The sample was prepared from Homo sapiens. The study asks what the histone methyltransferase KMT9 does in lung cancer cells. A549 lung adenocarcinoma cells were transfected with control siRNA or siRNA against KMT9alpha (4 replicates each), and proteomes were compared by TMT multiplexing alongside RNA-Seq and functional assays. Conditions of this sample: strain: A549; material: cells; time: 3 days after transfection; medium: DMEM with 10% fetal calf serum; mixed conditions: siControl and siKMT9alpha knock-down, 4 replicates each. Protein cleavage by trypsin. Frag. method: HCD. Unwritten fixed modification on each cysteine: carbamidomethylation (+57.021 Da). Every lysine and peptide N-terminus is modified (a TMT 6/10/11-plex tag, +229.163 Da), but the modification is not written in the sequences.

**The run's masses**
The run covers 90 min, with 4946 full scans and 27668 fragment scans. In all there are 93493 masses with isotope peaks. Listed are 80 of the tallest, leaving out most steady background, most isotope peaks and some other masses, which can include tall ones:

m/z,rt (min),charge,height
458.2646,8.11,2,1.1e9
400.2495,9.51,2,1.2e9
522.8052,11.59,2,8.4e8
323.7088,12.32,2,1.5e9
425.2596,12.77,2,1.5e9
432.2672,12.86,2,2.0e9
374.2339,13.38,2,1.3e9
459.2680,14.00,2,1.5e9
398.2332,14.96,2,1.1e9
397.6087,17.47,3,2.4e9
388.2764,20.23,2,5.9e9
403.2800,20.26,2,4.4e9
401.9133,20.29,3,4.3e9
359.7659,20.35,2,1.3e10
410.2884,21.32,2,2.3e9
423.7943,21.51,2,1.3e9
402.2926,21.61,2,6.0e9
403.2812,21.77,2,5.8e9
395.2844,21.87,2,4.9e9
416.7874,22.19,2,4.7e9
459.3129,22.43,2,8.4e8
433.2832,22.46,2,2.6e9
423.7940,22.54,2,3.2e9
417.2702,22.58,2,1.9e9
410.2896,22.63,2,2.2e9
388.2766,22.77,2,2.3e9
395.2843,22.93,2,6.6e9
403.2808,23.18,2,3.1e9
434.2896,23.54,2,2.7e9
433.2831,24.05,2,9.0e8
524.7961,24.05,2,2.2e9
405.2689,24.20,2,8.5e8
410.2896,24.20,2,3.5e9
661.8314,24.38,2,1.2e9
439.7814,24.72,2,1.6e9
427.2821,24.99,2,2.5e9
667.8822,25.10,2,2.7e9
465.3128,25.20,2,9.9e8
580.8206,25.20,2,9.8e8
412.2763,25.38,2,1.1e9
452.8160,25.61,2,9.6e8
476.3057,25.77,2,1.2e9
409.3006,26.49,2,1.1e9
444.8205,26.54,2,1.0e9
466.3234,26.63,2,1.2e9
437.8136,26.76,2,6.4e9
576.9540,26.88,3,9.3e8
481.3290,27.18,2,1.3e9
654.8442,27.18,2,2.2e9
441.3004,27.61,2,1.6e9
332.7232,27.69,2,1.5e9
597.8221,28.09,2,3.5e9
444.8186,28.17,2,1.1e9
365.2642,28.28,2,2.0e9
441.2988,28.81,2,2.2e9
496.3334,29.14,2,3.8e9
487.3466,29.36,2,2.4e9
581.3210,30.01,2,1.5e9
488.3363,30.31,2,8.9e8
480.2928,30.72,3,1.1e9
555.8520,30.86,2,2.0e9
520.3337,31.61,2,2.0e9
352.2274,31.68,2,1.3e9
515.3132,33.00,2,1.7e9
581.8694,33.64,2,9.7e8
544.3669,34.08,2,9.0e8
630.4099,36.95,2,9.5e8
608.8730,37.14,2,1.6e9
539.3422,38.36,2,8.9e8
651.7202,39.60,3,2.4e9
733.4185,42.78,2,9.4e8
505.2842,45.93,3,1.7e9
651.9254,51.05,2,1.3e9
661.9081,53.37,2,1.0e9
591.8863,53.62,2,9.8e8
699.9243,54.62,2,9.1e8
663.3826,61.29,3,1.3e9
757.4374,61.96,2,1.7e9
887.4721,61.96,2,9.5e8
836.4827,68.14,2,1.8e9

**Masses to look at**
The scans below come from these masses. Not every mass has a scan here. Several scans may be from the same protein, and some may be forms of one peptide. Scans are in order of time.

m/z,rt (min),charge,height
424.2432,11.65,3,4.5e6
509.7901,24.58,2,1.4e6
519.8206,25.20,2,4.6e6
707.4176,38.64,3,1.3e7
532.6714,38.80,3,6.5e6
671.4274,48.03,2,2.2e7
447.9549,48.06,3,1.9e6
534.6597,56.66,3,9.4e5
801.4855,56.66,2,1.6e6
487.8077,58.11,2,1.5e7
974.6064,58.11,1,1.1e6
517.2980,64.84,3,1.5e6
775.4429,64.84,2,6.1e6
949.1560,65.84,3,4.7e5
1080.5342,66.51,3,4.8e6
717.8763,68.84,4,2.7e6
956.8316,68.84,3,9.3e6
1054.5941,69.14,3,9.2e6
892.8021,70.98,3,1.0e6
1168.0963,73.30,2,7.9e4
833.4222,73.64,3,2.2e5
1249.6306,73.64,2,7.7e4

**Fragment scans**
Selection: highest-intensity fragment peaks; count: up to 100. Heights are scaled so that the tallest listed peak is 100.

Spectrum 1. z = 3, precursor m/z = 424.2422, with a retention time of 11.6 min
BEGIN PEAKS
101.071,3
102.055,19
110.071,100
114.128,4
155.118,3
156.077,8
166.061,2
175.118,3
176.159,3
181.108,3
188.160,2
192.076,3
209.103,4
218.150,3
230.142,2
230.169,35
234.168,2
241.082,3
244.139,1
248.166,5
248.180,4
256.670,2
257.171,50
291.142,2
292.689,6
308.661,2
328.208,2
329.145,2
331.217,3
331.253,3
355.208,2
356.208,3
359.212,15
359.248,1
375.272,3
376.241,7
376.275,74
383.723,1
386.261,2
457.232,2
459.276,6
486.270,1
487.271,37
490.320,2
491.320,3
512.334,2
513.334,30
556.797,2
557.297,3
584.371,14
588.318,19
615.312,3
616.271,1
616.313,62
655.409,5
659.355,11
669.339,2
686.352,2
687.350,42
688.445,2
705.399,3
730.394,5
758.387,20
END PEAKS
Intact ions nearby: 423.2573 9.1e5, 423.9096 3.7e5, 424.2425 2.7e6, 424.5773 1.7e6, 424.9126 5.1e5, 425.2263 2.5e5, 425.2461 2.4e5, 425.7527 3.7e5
Peak identities:
y1 +K 376.275
y2 +H 513.334
y2++ 257.171
y3 +A 584.371
y3++ 292.689
y4 +A 655.409
y4++ 328.208
b1 +E 359.212
b2 +Q 487.271
b3 +E 616.313
b4 +A 687.350
b5 +A 758.387
y1-NH3 359.248
y5-H2O++ 383.723
b4-H2O 669.339
a1 331.217
a2 459.276
a3 588.318
a4 659.355
a5 730.394
int AH-CO 181.108
int AH 209.103
int QEA 329.145
immonium Q 101.071
immonium E 102.055
immonium H 110.071
intact tag 230.169
Shortlist: {"EQEAAHK": 0.99}

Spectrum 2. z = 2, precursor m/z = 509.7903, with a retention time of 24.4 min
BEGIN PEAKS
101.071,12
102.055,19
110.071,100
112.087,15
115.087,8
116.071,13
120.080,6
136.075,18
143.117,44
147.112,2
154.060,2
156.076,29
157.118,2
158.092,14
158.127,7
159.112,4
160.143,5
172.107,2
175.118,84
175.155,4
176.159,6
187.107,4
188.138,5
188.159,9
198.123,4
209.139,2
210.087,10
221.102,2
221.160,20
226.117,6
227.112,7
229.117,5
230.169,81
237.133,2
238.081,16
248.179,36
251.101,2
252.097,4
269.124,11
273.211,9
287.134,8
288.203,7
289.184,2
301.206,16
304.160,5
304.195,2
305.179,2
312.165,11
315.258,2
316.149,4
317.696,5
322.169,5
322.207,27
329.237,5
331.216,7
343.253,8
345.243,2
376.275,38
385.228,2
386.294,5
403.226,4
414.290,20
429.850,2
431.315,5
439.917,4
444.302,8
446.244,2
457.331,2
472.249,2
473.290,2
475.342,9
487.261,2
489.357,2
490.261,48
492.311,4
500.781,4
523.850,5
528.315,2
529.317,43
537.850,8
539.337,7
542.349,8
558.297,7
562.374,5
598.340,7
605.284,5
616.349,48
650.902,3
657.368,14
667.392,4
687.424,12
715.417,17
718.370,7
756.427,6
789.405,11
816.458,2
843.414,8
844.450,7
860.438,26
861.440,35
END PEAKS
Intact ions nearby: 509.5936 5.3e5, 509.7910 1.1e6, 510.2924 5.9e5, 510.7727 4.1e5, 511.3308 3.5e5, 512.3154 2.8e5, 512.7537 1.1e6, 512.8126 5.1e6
Peak identities:
y1 +R 175.118
y2 +E 304.160
y3 +V 403.226
y4 +S 490.261
y5 +D 605.284
y6 +L 718.370
b1 +A 301.206
b2 +L 414.290
b3 +D 529.317
b4 +S 616.349
b5 +V 715.417
b6 +E 844.450
y1-NH3 158.092
y2-NH3 287.134
y4-H2O 472.249
b4-H2O 598.340
a1 273.211
a2 386.294
a5 687.424
a6 816.458
parent-H2O++ 500.781
int LDS 316.149
immonium E 102.055
immonium R-NH3 112.087
intact tag 230.169
Shortlist: {"ALDSVER": 0.99}

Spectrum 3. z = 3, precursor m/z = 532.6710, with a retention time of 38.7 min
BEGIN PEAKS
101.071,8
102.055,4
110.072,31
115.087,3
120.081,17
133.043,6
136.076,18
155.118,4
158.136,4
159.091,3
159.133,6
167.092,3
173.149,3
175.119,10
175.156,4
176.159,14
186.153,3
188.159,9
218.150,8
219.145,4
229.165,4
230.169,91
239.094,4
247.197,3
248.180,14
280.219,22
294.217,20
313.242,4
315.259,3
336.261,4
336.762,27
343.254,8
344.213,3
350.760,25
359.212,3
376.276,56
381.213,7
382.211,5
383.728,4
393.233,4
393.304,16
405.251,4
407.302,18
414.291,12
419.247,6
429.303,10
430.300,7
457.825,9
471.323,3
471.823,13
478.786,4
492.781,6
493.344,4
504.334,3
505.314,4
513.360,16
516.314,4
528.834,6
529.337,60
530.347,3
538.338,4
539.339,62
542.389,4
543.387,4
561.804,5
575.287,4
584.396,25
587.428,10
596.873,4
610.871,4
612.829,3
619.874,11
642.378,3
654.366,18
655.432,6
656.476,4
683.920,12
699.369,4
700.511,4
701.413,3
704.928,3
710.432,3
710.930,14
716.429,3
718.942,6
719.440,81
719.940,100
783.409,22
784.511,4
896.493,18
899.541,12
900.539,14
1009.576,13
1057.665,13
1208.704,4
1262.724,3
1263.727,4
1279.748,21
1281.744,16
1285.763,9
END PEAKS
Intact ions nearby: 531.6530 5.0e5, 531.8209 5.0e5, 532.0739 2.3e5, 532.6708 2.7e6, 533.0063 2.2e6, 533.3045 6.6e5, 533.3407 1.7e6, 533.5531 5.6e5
Peak identities:
y1 +K 376.276
y2 +Y 539.339
y3 +D 654.366
y4 +E 783.409
y5 +L 896.493
y6 +L 1009.576
b1 +K 587.428
b1++ 294.217
b2 +L 700.511
b2++ 350.760
b3++ +L 407.302
b4++ +E 471.823
b5 +D 1057.665
b5++ 529.337
b6++ +Y 610.871
immonium E 102.055
immonium Y 136.076
intact tag 230.169
Shortlist: {"KLLEDYK": 0.98}

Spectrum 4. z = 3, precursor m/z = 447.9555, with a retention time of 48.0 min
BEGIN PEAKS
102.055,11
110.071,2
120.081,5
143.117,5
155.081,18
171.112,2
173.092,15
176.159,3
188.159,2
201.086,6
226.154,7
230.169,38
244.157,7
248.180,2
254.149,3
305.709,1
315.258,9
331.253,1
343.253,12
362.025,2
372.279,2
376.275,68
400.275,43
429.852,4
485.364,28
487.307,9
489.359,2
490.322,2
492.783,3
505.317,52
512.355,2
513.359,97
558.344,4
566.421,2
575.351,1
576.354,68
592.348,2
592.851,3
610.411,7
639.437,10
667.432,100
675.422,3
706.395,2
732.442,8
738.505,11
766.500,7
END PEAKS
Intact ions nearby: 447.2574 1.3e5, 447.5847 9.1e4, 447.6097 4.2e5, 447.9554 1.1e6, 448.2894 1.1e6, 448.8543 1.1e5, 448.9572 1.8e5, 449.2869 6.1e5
Peak identities:
y1 +K 376.275
y2 +E 505.317
y3 +A 576.354
y4 +V 675.422
y5 +G 732.442
b1 +I 343.253
b2 +G 400.275
b3 +L 513.359
b4 +P 610.411
b5 +G 667.432
b6 +V 766.500
y2-H2O 487.307
y2-H2O++ 244.157
y3-H2O 558.344
a1 315.258
a2 372.279
a3 485.364
a5 639.437
a6 738.505
int GL-CO 143.117
int PG 155.081
int GL 171.112
int AE-CO 173.092
int AE 201.086
int PGV 254.149
immonium E 102.055
intact tag 230.169
Shortlist: {"IGLPGVAEK": 0.99}

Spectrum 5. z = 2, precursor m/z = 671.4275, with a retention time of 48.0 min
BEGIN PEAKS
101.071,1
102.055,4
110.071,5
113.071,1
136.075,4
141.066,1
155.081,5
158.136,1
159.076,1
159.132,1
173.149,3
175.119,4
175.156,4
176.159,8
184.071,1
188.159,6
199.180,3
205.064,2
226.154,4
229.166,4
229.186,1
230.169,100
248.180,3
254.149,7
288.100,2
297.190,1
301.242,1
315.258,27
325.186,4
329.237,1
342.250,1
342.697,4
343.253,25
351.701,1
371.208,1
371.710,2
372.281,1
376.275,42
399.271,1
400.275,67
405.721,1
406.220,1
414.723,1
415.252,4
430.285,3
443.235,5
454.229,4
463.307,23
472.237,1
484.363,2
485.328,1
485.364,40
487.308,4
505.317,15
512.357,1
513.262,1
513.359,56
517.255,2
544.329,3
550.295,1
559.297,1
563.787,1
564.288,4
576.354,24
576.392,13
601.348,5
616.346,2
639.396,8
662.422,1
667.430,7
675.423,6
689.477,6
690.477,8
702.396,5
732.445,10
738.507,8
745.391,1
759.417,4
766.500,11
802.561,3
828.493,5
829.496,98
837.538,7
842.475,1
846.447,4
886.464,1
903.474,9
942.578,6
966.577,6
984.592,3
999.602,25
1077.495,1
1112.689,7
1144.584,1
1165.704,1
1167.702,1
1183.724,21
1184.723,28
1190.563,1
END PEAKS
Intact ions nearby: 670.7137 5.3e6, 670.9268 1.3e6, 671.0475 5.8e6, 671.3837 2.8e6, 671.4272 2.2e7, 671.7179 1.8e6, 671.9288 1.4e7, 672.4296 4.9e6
Same neutral mass as scan 4, at another charge and at about the same time. The peaks in common include scan 4's b3, b5, b6, y1, y2, y3, y4 and y5.
Peak identities:
y1 +K 376.275
y2 +E 505.317
y3 +A 576.354
y4 +V 675.423
y5 +G 732.445
y6 +P 829.496
y6++ 415.252
y7 +L 942.578
y8 +G 999.602
b1 +I 343.253
b2 +G 400.275
b3 +L 513.359
b5 +PG 667.430
b6 +V 766.500
b7 +A 837.538
b8 +E 966.577
y2-H2O 487.308
a1 315.258
a2 372.281
a3 485.364
a6 738.507
parent-H2O++ 662.422
int PG 155.081
int PGV 254.149
int GLPG 325.186
int PGVAE 454.229
immonium E 102.055
intact tag 230.169
Shortlist: {"IGLPGVAEK": 0.99}

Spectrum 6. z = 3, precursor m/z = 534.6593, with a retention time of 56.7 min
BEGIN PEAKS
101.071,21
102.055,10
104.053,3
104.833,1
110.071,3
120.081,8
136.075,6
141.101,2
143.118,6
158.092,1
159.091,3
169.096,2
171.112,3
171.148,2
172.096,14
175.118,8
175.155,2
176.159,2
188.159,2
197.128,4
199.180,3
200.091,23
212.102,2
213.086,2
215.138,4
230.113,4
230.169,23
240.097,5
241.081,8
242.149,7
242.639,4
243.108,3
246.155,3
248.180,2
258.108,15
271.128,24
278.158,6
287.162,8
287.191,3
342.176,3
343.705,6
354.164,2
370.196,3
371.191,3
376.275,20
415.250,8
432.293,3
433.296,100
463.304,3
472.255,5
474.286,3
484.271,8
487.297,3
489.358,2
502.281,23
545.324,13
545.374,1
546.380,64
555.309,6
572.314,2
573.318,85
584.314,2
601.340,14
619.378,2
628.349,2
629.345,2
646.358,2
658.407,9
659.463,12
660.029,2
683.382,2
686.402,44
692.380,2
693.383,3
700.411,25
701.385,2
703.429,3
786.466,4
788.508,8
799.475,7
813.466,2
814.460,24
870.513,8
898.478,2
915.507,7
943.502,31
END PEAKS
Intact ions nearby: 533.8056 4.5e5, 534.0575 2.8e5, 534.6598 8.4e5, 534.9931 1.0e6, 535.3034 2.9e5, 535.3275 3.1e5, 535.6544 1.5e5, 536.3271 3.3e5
Peak identities:
y1 +K 376.275
y2 +G 433.296
y3 +L 546.380
y4 +I 659.463
y5 +E 788.508
b1 +G 287.191
b2 +Q 415.250
b3 +S 502.281
b4 +A 573.318
b5 +L 686.402
b6 +Q 814.460
b7 +E 943.502
b3-H2O 484.271
b4-H2O 555.309
a3 474.286
a4 545.324
a5 658.407
a6 786.466
a7 915.507
int LG-CO 143.118
int LG 171.112
int QE-CO 230.113
int QE-H2O 240.097
int LQ 242.149
int QE 258.108
int LQE 371.191
immonium Q 101.071
immonium E 102.055
intact tag 230.169
Shortlist: {"GQSALQEILGK": 0.99}

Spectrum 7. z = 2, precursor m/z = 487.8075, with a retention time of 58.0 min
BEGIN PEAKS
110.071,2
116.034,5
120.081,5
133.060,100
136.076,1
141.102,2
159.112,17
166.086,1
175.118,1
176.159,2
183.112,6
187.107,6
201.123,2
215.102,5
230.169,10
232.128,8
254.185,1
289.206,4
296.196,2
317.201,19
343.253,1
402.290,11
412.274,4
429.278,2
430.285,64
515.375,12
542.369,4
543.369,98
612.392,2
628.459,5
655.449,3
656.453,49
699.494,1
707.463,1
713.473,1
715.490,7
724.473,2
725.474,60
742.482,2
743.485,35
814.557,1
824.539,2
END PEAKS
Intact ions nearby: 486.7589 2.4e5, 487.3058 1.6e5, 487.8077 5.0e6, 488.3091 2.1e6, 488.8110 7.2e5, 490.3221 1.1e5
Peak identities:
y1 +N 133.060
y2 +V 232.128
b1 +S 317.201
b2 +L 430.285
b3 +L 543.369
b4 +L 656.453
b5 +S 743.485
y1-NH3 116.034
y2-NH3 215.102
b2-H2O 412.274
b5-H2O 725.474
b6-H2O 824.539
a1 289.206
a2 402.290
a3 515.375
a4 628.459
a5 715.490
int SV-CO 159.112
int LS-H2O 183.112
int SV 187.107
int LS 201.123
intact tag 230.169
Shortlist: {"SLLLSVN": 0.99}

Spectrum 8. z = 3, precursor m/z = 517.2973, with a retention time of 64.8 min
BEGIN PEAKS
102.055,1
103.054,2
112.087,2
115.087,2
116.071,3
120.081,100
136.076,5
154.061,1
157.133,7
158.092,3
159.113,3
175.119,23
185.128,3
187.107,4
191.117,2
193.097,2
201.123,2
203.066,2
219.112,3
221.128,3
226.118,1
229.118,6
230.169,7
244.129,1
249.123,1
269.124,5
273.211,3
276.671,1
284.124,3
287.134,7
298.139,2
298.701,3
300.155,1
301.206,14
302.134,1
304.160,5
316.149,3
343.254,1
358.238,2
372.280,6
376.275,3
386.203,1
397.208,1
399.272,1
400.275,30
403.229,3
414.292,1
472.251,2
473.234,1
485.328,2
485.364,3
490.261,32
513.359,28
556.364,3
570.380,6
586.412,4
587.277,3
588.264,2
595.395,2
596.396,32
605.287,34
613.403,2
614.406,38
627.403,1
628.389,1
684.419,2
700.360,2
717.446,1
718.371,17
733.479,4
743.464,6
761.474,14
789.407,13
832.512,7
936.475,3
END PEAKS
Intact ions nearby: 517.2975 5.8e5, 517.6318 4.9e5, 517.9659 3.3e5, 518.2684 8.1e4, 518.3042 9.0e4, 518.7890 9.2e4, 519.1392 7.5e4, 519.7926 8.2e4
Compared with scan 2, the neutral mass is about 531.30 Da heavier. The peaks in common include that scan's b1, y1, y2, y3, y4, y5 and y6.
Peak identities:
y1 +R 175.119
y2 +E 304.160
y3 +V 403.229
y4 +S 490.261
y5 +D 605.287
y6 +L 718.371
y7 +A 789.407
y8 +F 936.475
b1 +A 301.206
b2 +V 400.275
b3 +L 513.359
b4 +T 614.406
b5 +F 761.474
b6 +A 832.512
y1-NH3 158.092
y2-NH3 287.134
y3-NH3 386.203
y4-H2O 472.251
y4-NH3 473.234
y5-H2O 587.277
y5-NH3 588.264
y6-H2O 700.360
b4-H2O 596.396
b5-H2O 743.464
a1 273.211
a2 372.280
a3 485.364
a4 586.412
a5 733.479
int AL-CO 157.133
int SV-CO 159.113
int AL 185.128
int SV 187.107
int FA-CO 191.117
int LD-CO 201.123
int DS 203.066
int FA 219.112
int TF-CO 221.128
int LD 229.118
int TF 249.123
int DSV-H2O 284.124
int LDS-H2O 298.139
int ALD 300.155
int DSV 302.134
int LDS 316.149
immonium E 102.055
immonium R-NH3 112.087
immonium F 120.081
intact tag 230.169
Shortlist: {"AVLTFALDSVER": 0.99}

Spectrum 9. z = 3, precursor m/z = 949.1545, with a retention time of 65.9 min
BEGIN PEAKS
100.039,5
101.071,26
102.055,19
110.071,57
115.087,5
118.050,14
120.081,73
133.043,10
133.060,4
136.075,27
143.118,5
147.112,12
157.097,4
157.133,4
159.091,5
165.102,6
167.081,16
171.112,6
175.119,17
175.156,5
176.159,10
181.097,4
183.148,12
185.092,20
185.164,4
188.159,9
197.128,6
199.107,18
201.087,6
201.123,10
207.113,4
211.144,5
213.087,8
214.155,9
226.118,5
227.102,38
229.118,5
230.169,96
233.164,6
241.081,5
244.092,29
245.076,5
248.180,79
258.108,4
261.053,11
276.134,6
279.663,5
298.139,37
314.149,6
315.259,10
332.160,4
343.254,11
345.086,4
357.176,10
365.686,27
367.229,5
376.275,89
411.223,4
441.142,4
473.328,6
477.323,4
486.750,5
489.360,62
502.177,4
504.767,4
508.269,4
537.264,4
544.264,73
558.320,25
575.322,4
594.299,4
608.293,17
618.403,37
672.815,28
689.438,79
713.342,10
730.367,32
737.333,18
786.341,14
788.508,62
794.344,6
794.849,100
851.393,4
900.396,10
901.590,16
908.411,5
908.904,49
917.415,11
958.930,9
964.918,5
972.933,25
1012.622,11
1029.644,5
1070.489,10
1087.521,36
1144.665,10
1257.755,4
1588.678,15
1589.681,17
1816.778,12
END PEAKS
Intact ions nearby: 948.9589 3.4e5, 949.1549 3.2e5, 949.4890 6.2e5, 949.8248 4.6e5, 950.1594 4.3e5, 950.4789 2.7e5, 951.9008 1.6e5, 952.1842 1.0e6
Peak identities:
y1 +K 376.275
y2 +I 489.360
y3 +E 618.403
y4 +A 689.438
y5 +V 788.508
y6 +I 901.590
y7 +Q 1029.644
y9 +ID 1257.755
b3 +RGD 558.320
b3++ 279.663
b5 +GD 730.367
b5++ 365.686
b7++ +LE 486.750
b8 +D 1087.521
b8++ 544.264
b9++ +Q 608.293
b10++ +E 672.815
b11++ +E 737.333
b12 +D 1588.678
b12++ 794.849
b13++ +I 851.393
b14++ +D 908.904
b15++ +Q 972.933
y7-NH3 1012.622
b5-NH3 713.342
b5-NH3++ 357.176
b8-NH3 1070.489
b12-NH3++ 786.341
b14-NH3++ 900.396
int VA-CO 143.118
int VA 171.112
int AE 201.087
int DL-CO 201.123
int DL 229.118
int DQ 244.092
int ED 245.076
int QE 258.108
int EDQE 502.177
immonium Q 101.071
immonium E 102.055
intact tag 230.169
b12 M+1 1589.681
Shortlist: {"RGDGDLEDQEEDIDQIVAEIK": 0.99}

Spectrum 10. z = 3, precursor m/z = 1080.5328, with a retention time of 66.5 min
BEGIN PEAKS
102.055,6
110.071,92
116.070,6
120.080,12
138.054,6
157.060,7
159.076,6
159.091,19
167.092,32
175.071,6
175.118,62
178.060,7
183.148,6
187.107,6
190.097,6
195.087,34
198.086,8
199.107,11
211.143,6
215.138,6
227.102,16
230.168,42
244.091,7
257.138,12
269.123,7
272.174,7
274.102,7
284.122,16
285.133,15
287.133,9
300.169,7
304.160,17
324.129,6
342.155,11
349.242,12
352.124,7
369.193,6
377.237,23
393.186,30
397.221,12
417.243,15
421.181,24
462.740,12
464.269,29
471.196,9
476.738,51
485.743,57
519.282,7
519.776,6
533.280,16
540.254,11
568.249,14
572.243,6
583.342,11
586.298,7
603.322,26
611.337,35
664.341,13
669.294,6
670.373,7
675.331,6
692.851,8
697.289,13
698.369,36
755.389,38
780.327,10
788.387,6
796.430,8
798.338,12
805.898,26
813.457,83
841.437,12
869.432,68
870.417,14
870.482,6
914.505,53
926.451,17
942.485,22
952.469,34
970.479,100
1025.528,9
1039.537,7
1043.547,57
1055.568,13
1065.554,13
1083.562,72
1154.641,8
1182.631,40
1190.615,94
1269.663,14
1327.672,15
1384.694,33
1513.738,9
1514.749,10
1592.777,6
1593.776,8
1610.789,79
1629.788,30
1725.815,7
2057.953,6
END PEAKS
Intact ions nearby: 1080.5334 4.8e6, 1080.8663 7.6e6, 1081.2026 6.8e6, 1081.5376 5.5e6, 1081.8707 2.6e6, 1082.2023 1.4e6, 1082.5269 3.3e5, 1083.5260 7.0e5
Peak identities:
y1 +R 175.118
y2 +E 304.160
y3 +I 417.243
y4 +W 603.322
y6 +PI 813.457
y7 +T 914.505
y8 +E 1043.547
y9 +F 1190.615
y10 +H 1327.672
y10++ 664.341
y11 +G 1384.694
y11++ 692.851
y12 +E 1513.738
y13 +P 1610.789
y13++ 805.898
y14 +D 1725.815
y18 2057.953
b1 +F 377.237
b2 +S 464.269
b3 +F 611.337
b4 +S 698.369
b5 +G 755.389
b6 +N 869.432
b7 +T 970.479
b8 +L 1083.562
b9 +V 1182.631
b10 +S 1269.663
b13 +SSA 1514.749
b14 +D 1629.788
y2-NH3 287.133
y4-NH3 586.298
y6-NH3 796.430
y8-H2O 1025.528
y13-H2O 1592.777
y13-NH3 1593.776
b7-H2O 952.469
b8-H2O 1065.554
a1 349.242
a3 583.342
a4 670.373
a6 841.437
a7 942.485
a8 1055.568
a9 1154.641
int SS-H2O 157.060
int SA 159.076
int GH-CO 167.092
int SS 175.071
int PI-CO 183.148
int VS 187.107
int GH 195.087
int TP 199.107
int PI 211.143
int TL 215.138
int PE 227.102
int HF-CO 257.138
int IW-CO 272.174
int SAD 274.102
int ADP 284.122
int HF 285.133
int IW 300.169
int EGH 324.129
int GHF 342.155
int PIW 397.221
int PEGH 421.181
int EGHF 471.196
int PEGHF 568.249
int PEGHFE 697.289
immonium E 102.055
immonium H 110.071
immonium F 120.080
immonium W 159.091
intact tag 230.168
Shortlist: {"FSFSGNTLVSSSADPEGHFETPIWIER": 0.99}

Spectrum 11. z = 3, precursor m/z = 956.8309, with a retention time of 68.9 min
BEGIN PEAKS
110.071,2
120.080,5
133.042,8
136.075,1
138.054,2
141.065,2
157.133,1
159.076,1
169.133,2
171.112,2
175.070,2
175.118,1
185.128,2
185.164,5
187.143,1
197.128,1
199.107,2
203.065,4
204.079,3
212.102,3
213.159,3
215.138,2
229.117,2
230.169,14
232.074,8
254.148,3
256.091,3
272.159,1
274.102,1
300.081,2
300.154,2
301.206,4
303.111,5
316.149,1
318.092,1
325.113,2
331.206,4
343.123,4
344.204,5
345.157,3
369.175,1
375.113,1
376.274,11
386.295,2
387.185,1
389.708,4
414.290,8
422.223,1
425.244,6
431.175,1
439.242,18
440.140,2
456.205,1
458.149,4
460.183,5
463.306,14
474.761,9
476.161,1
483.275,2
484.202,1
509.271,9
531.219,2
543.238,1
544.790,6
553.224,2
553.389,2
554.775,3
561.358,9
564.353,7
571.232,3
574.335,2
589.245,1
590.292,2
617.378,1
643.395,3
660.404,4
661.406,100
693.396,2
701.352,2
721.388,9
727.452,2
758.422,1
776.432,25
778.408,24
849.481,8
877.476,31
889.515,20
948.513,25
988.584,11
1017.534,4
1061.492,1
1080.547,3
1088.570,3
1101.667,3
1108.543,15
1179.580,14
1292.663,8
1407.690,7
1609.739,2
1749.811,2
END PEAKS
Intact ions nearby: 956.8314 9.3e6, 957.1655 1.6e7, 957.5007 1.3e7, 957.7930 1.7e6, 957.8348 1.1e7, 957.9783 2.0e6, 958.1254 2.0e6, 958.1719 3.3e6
Peak identities:
y1 +K 376.274
y2 +S 463.306
y3 +T 564.353
y4 +P 661.406
y4++ 331.206
y5 +D 776.432
y6 +L 889.515
y7 +V 988.584
y8 +L 1101.667
b1 +A 301.206
b2 +L 414.290
b3 +F 561.358
b4 +C 721.388
b5 +G 778.408
b6 +V 877.476
b7 +A 948.513
b8 +C 1108.543
b9 +A 1179.580
b10 +L 1292.663
b11 +D 1407.690
b13 +SD 1609.739
y4-H2O 643.395
y5-H2O 758.422
b15-H2O 1749.811
a2 386.295
a4 693.396
a6 849.481
a8 1080.547
int GT-H2O 141.065
int AL-CO 157.133
int GT 159.076
int VA 171.112
int DS-CO 175.070
int AL 185.128
int LV-CO 185.164
int TL-CO 187.143
int TL-H2O 197.128
int PT 199.107
int DS 203.065
int AC-CO 204.079
int LV 213.159
int TL 215.138
int LD 229.117
int AC 232.074
int GTL-H2O 254.148
int DGT-H2O 256.091
int GTL 272.159
int DGT 274.102
int DSD-H2O 300.081
int ALD 300.154
int ACA 303.111
int LDS 316.149
int DSD 318.092
int CAL 345.157
int DSDG 375.113
int ALDS 387.185
int LDSD 431.175
int CALD 460.183
immonium F 120.080
immonium C(cam) 133.042
intact tag 230.169
Shortlist: {"ALFCGVACALDSDGTLVLDPTSK": 0.99}

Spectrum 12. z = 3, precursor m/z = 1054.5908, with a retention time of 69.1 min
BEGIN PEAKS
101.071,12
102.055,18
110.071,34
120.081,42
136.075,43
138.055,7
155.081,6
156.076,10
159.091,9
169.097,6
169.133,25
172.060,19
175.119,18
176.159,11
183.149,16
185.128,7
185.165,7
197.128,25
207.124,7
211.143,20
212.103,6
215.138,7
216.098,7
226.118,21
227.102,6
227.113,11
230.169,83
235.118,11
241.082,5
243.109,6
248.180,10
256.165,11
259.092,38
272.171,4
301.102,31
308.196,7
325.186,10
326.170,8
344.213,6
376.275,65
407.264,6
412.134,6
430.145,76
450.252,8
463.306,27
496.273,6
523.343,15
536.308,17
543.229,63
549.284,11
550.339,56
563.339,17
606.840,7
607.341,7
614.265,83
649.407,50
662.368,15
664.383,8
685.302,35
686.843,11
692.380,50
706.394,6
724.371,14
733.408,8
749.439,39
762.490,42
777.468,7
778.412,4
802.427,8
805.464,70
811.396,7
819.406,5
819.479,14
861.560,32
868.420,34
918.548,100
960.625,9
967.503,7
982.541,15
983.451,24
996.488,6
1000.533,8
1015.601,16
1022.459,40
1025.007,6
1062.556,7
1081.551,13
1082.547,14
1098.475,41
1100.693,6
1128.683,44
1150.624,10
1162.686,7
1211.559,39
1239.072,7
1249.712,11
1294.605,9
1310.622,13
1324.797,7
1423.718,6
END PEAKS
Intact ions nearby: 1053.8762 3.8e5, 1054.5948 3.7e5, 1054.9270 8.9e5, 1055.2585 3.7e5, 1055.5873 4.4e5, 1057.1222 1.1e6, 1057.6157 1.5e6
Peak identities:
y1 +K 376.275
y2 +S 463.306
y3 +S 550.339
y4 +V 649.407
y5 +I 762.490
y6 +V 861.560
y7 +V 960.625
y9 +SD 1162.686
y10 +S 1249.712
b2 +YG 450.252
b3 +I 563.339
b4 +E 692.380
b5 +I 805.464
b6 +L 918.548
b7 +P 1015.601
b8 +L 1128.683
b10 +PV 1324.797
a4 664.383
a5 777.468
a8 1100.693
int GGQ 243.109
int PLP 308.196
int PLPV 407.264
immonium Q 101.071
immonium E 102.055
immonium Y 136.075
intact tag 230.169
Shortlist: {"YGIEILPLPVMGGQSQSSDVVIVSSK": 0.99}

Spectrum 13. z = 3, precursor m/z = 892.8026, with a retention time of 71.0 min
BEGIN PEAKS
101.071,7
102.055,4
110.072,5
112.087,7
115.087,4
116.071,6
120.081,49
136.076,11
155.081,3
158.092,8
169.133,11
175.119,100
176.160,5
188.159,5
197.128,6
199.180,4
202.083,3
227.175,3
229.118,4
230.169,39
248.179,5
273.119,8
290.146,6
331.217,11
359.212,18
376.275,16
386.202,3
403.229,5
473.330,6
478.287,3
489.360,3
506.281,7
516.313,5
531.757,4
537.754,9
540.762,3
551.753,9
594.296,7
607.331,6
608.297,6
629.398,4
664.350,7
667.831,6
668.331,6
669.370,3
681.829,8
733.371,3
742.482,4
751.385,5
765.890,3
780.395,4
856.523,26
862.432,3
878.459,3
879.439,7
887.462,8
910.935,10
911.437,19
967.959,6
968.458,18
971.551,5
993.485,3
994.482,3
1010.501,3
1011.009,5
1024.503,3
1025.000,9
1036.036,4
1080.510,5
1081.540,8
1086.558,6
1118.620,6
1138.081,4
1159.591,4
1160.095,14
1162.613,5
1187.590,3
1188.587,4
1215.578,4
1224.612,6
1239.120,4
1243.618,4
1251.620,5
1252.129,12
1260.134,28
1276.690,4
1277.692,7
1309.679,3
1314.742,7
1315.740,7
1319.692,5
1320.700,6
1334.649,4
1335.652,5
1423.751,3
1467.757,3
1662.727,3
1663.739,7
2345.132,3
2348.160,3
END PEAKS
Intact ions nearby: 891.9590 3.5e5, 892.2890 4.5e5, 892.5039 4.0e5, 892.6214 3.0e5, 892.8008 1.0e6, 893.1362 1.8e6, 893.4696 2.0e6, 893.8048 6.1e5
Peak identities: no ion series assigned
Shortlist: unidentified

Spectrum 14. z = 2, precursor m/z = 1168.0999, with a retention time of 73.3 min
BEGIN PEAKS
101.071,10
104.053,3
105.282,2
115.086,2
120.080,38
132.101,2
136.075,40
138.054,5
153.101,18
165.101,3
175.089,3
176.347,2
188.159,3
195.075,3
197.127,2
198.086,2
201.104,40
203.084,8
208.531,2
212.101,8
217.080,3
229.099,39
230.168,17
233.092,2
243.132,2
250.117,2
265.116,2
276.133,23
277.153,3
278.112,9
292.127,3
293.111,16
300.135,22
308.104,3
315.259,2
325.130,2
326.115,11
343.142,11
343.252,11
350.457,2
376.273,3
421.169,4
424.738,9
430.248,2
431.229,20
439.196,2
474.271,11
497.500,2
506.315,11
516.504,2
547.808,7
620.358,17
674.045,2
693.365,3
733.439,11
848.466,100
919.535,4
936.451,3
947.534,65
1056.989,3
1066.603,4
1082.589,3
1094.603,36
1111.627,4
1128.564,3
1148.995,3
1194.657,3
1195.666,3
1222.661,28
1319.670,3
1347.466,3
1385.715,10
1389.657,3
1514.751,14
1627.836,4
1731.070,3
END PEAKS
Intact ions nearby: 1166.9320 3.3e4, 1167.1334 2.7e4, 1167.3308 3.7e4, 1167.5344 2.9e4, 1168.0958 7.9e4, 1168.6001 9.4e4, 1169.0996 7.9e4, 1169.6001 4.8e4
Peak identities:
y1 +L 132.101
y4 +PMA 431.229
b1 +L 343.252
b2 +Y 506.315
b3 +N 620.358
b4 +L 733.439
b5 +D 848.466
b6 +V 947.534
b7 +F 1094.603
b8 +Q 1222.661
b9 +Y 1385.715
b10 +E 1514.751
b11 +L 1627.836
a1 315.259
a6 919.535
a7 1066.603
a8 1194.657
int MA-CO 175.089
int PM-CO 201.104
int MA 203.084
int NP 212.101
int PM 229.099
int EL 243.132
int YN-CO 250.117
int YE-CO 265.116
int FQ 276.133
int LY 277.153
int YN 278.112
int QY 292.127
int YE 293.111
int PMA 300.135
int NPM 343.142
int QYE 421.169
int FQY 439.196
immonium Q 101.071
immonium M 104.053
immonium F 120.080
immonium Y 136.075
intact tag 230.168
a8 M+1 1195.666
Shortlist: {"LYNLDVFQYELYNPMAL": 0.99}

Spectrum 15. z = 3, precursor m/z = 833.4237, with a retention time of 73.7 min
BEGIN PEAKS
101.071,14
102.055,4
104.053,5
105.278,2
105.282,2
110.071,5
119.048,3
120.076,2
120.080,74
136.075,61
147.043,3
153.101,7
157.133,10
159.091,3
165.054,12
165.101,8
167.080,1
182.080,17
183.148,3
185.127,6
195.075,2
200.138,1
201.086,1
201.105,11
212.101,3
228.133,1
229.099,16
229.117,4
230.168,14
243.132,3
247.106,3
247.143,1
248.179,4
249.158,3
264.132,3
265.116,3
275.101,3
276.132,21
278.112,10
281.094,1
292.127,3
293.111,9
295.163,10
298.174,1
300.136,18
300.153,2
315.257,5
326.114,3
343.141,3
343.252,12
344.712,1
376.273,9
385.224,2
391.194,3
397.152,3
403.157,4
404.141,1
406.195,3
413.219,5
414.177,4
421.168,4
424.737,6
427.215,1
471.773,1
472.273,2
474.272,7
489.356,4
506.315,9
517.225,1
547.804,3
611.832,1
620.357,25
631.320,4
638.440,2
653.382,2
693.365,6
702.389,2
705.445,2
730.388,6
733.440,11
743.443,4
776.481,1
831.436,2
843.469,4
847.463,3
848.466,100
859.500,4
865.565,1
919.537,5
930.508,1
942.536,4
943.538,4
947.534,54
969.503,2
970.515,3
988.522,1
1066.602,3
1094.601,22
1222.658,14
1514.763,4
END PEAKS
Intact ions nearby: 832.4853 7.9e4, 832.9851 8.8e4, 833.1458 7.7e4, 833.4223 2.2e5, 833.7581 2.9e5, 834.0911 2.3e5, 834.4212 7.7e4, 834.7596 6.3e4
Against scan 14, the neutral mass is about 163.06 Da heavier. The peaks in common include that scan's b2, b3, b4, b5, b6, b7, b8 and b10. Moved by the same mass: that scan's y1 to 295.163 (y2 here).
Peak identities:
y1 +Y 182.080
y2 +L 295.163
b1 +L 343.252
b2 +Y 506.315
b3 +N 620.357
b4 +L 733.440
b5 +D 848.466
b6 +V 947.534
b7 +F 1094.601
b8 +Q 1222.658
b10 +YE 1514.763
b5-NH3 831.436
b6-NH3 930.508
a1 315.257
a4 705.445
a6 919.537
a7 1066.602
int AL-CO 157.133
int AL 185.127
int NL-CO 200.138
int PM-CO 201.105
int NP 212.101
int NL 228.133
int PM 229.099
int LD 229.117
int EL 243.132
int VF 247.143
int QY-CO 264.132
int YE-CO 265.116
int YE-H2O 275.101
int FQ 276.132
int YN 278.112
int QY 292.127
int YE 293.111
int PMA 300.136
int NPM 343.141
int YNL 391.194
int QYE-H2O 403.157
int YEL 406.195
int PMAL 413.219
int NPMA 414.177
int QYE 421.168
immonium Q 101.071
immonium E 102.055
immonium M 104.053
immonium F 120.080
immonium Y 136.075
intact tag 230.168
Shortlist: {"LYNLDVFQYELYNPMALY": 0.99}

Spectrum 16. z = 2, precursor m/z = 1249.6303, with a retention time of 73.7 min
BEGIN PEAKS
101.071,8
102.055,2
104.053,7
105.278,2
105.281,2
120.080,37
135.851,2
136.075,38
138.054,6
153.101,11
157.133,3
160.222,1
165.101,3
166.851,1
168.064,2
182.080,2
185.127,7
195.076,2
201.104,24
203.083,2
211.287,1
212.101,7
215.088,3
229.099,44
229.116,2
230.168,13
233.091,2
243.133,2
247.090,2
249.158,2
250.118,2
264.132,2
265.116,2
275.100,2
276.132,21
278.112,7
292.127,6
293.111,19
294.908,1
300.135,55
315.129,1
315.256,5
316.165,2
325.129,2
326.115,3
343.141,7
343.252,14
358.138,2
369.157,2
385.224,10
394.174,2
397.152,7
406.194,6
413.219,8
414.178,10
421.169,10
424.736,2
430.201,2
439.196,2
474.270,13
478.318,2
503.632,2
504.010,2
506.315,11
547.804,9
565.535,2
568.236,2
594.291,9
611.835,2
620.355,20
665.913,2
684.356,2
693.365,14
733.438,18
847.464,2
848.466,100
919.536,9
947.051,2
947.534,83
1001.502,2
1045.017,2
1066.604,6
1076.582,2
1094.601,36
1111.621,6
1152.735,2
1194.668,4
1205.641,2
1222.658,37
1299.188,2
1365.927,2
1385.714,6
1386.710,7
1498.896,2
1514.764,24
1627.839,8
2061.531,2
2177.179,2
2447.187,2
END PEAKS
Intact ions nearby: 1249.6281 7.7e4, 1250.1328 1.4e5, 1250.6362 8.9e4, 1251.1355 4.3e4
Same neutral mass as scan 15, in a different charge state and at about the same time. Recurring here: scan 15's b3, b4, b5, b6, b7, b8, b10 and y1.
Peak identities:
y1 +Y 182.080
y5 594.291
b1 +L 343.252
b2 +Y 506.315
b3 +N 620.355
b4 +L 733.438
b5 +D 848.466
b6 +V 947.534
b7 +F 1094.601
b8 +Q 1222.658
b9 +Y 1385.714
b10 +E 1514.764
b11 +L 1627.839
b7-H2O 1076.582
b8-NH3 1205.641
a1 315.256
a2 478.318
a6 919.536
a7 1066.604
a8 1194.668
int AL-CO 157.133
int AL 185.127
int PM-CO 201.104
int MA 203.083
int NP 212.101
int PM 229.099
int LD 229.116
int EL 243.133
int YN-CO 250.118
int QY-CO 264.132
int YE-CO 265.116
int YE-H2O 275.100
int FQ 276.132
int YN 278.112
int QY 292.127
int YE 293.111
int PMA 300.135
int MAL 316.165
int NPM 343.141
int YEL 406.194
int PMAL 413.219
int NPMA 414.178
int QYE 421.169
int FQY 439.196
int FQYE 568.236
immonium Q 101.071
immonium E 102.055
immonium M 104.053
immonium F 120.080
immonium Y 136.075
intact tag 230.168
b9 M+1 1386.710
Shortlist: {"LYNLDVFQYELYNPMALY": 0.99}

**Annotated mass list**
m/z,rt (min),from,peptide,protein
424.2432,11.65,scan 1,EQEAAHK,IQGAP3
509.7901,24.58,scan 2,ALDSVER,EXOSC5
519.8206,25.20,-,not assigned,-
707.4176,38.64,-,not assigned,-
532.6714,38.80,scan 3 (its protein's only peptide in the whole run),KLLEDYK,JMJD6 (rests on one peptide)
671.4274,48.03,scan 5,IGLPGVAEK,EXOSC5
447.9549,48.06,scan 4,IGLPGVAEK,EXOSC5
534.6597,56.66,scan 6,GQSALQEILGK,IQGAP3
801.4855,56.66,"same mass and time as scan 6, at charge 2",GQSALQEILGK,IQGAP3
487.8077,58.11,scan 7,SLLLSVN,GANAB
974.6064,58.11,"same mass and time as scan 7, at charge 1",SLLLSVN,GANAB
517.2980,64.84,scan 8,AVLTFALDSVER,EXOSC5
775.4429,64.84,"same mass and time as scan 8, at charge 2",AVLTFALDSVER,EXOSC5
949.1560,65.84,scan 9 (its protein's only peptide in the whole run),RGDGDLEDQEEDIDQIVAEIK,APBA2 (rests on one peptide)
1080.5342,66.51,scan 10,FSFSGNTLVSSSADPEGHFETPIWIER,GANAB
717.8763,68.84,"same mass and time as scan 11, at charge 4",ALFCGVACALDSDGTLVLDPTSK,EXOSC5
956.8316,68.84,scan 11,ALFCGVACALDSDGTLVLDPTSK,EXOSC5
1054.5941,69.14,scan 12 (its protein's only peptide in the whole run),YGIEILPLPVMGGQSQSSDVVIVSSK,OS9 (rests on one peptide)
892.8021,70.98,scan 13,not assigned,-
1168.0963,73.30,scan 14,LYNLDVFQYELYNPMAL,GANAB
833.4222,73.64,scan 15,LYNLDVFQYELYNPMALY,GANAB
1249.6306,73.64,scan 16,LYNLDVFQYELYNPMALY,GANAB

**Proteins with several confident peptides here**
- Scans 1 and 6: 2 peptides of Ras GTPase-activating-like protein IQGAP3 (IQGAP3, Q86VI3). These scans cover residues 1048-1058 and 1396-1402 of its 1631 residues.
- Scans 2, 4, 5, 8 and 11: 4 peptides of Exosome complex component RRP46 (EXOSC5, Q9NQT4). These scans cover residues 84-92, 150-172 and 179-190 of its 235 residues.
- Scans 7, 10, 14, 15 and 16: 4 peptides of Neutral alpha-glucosidase AB (GANAB, Q14697). These scans cover residues 165-171, 279-296 and 865-891 of its 944 residues.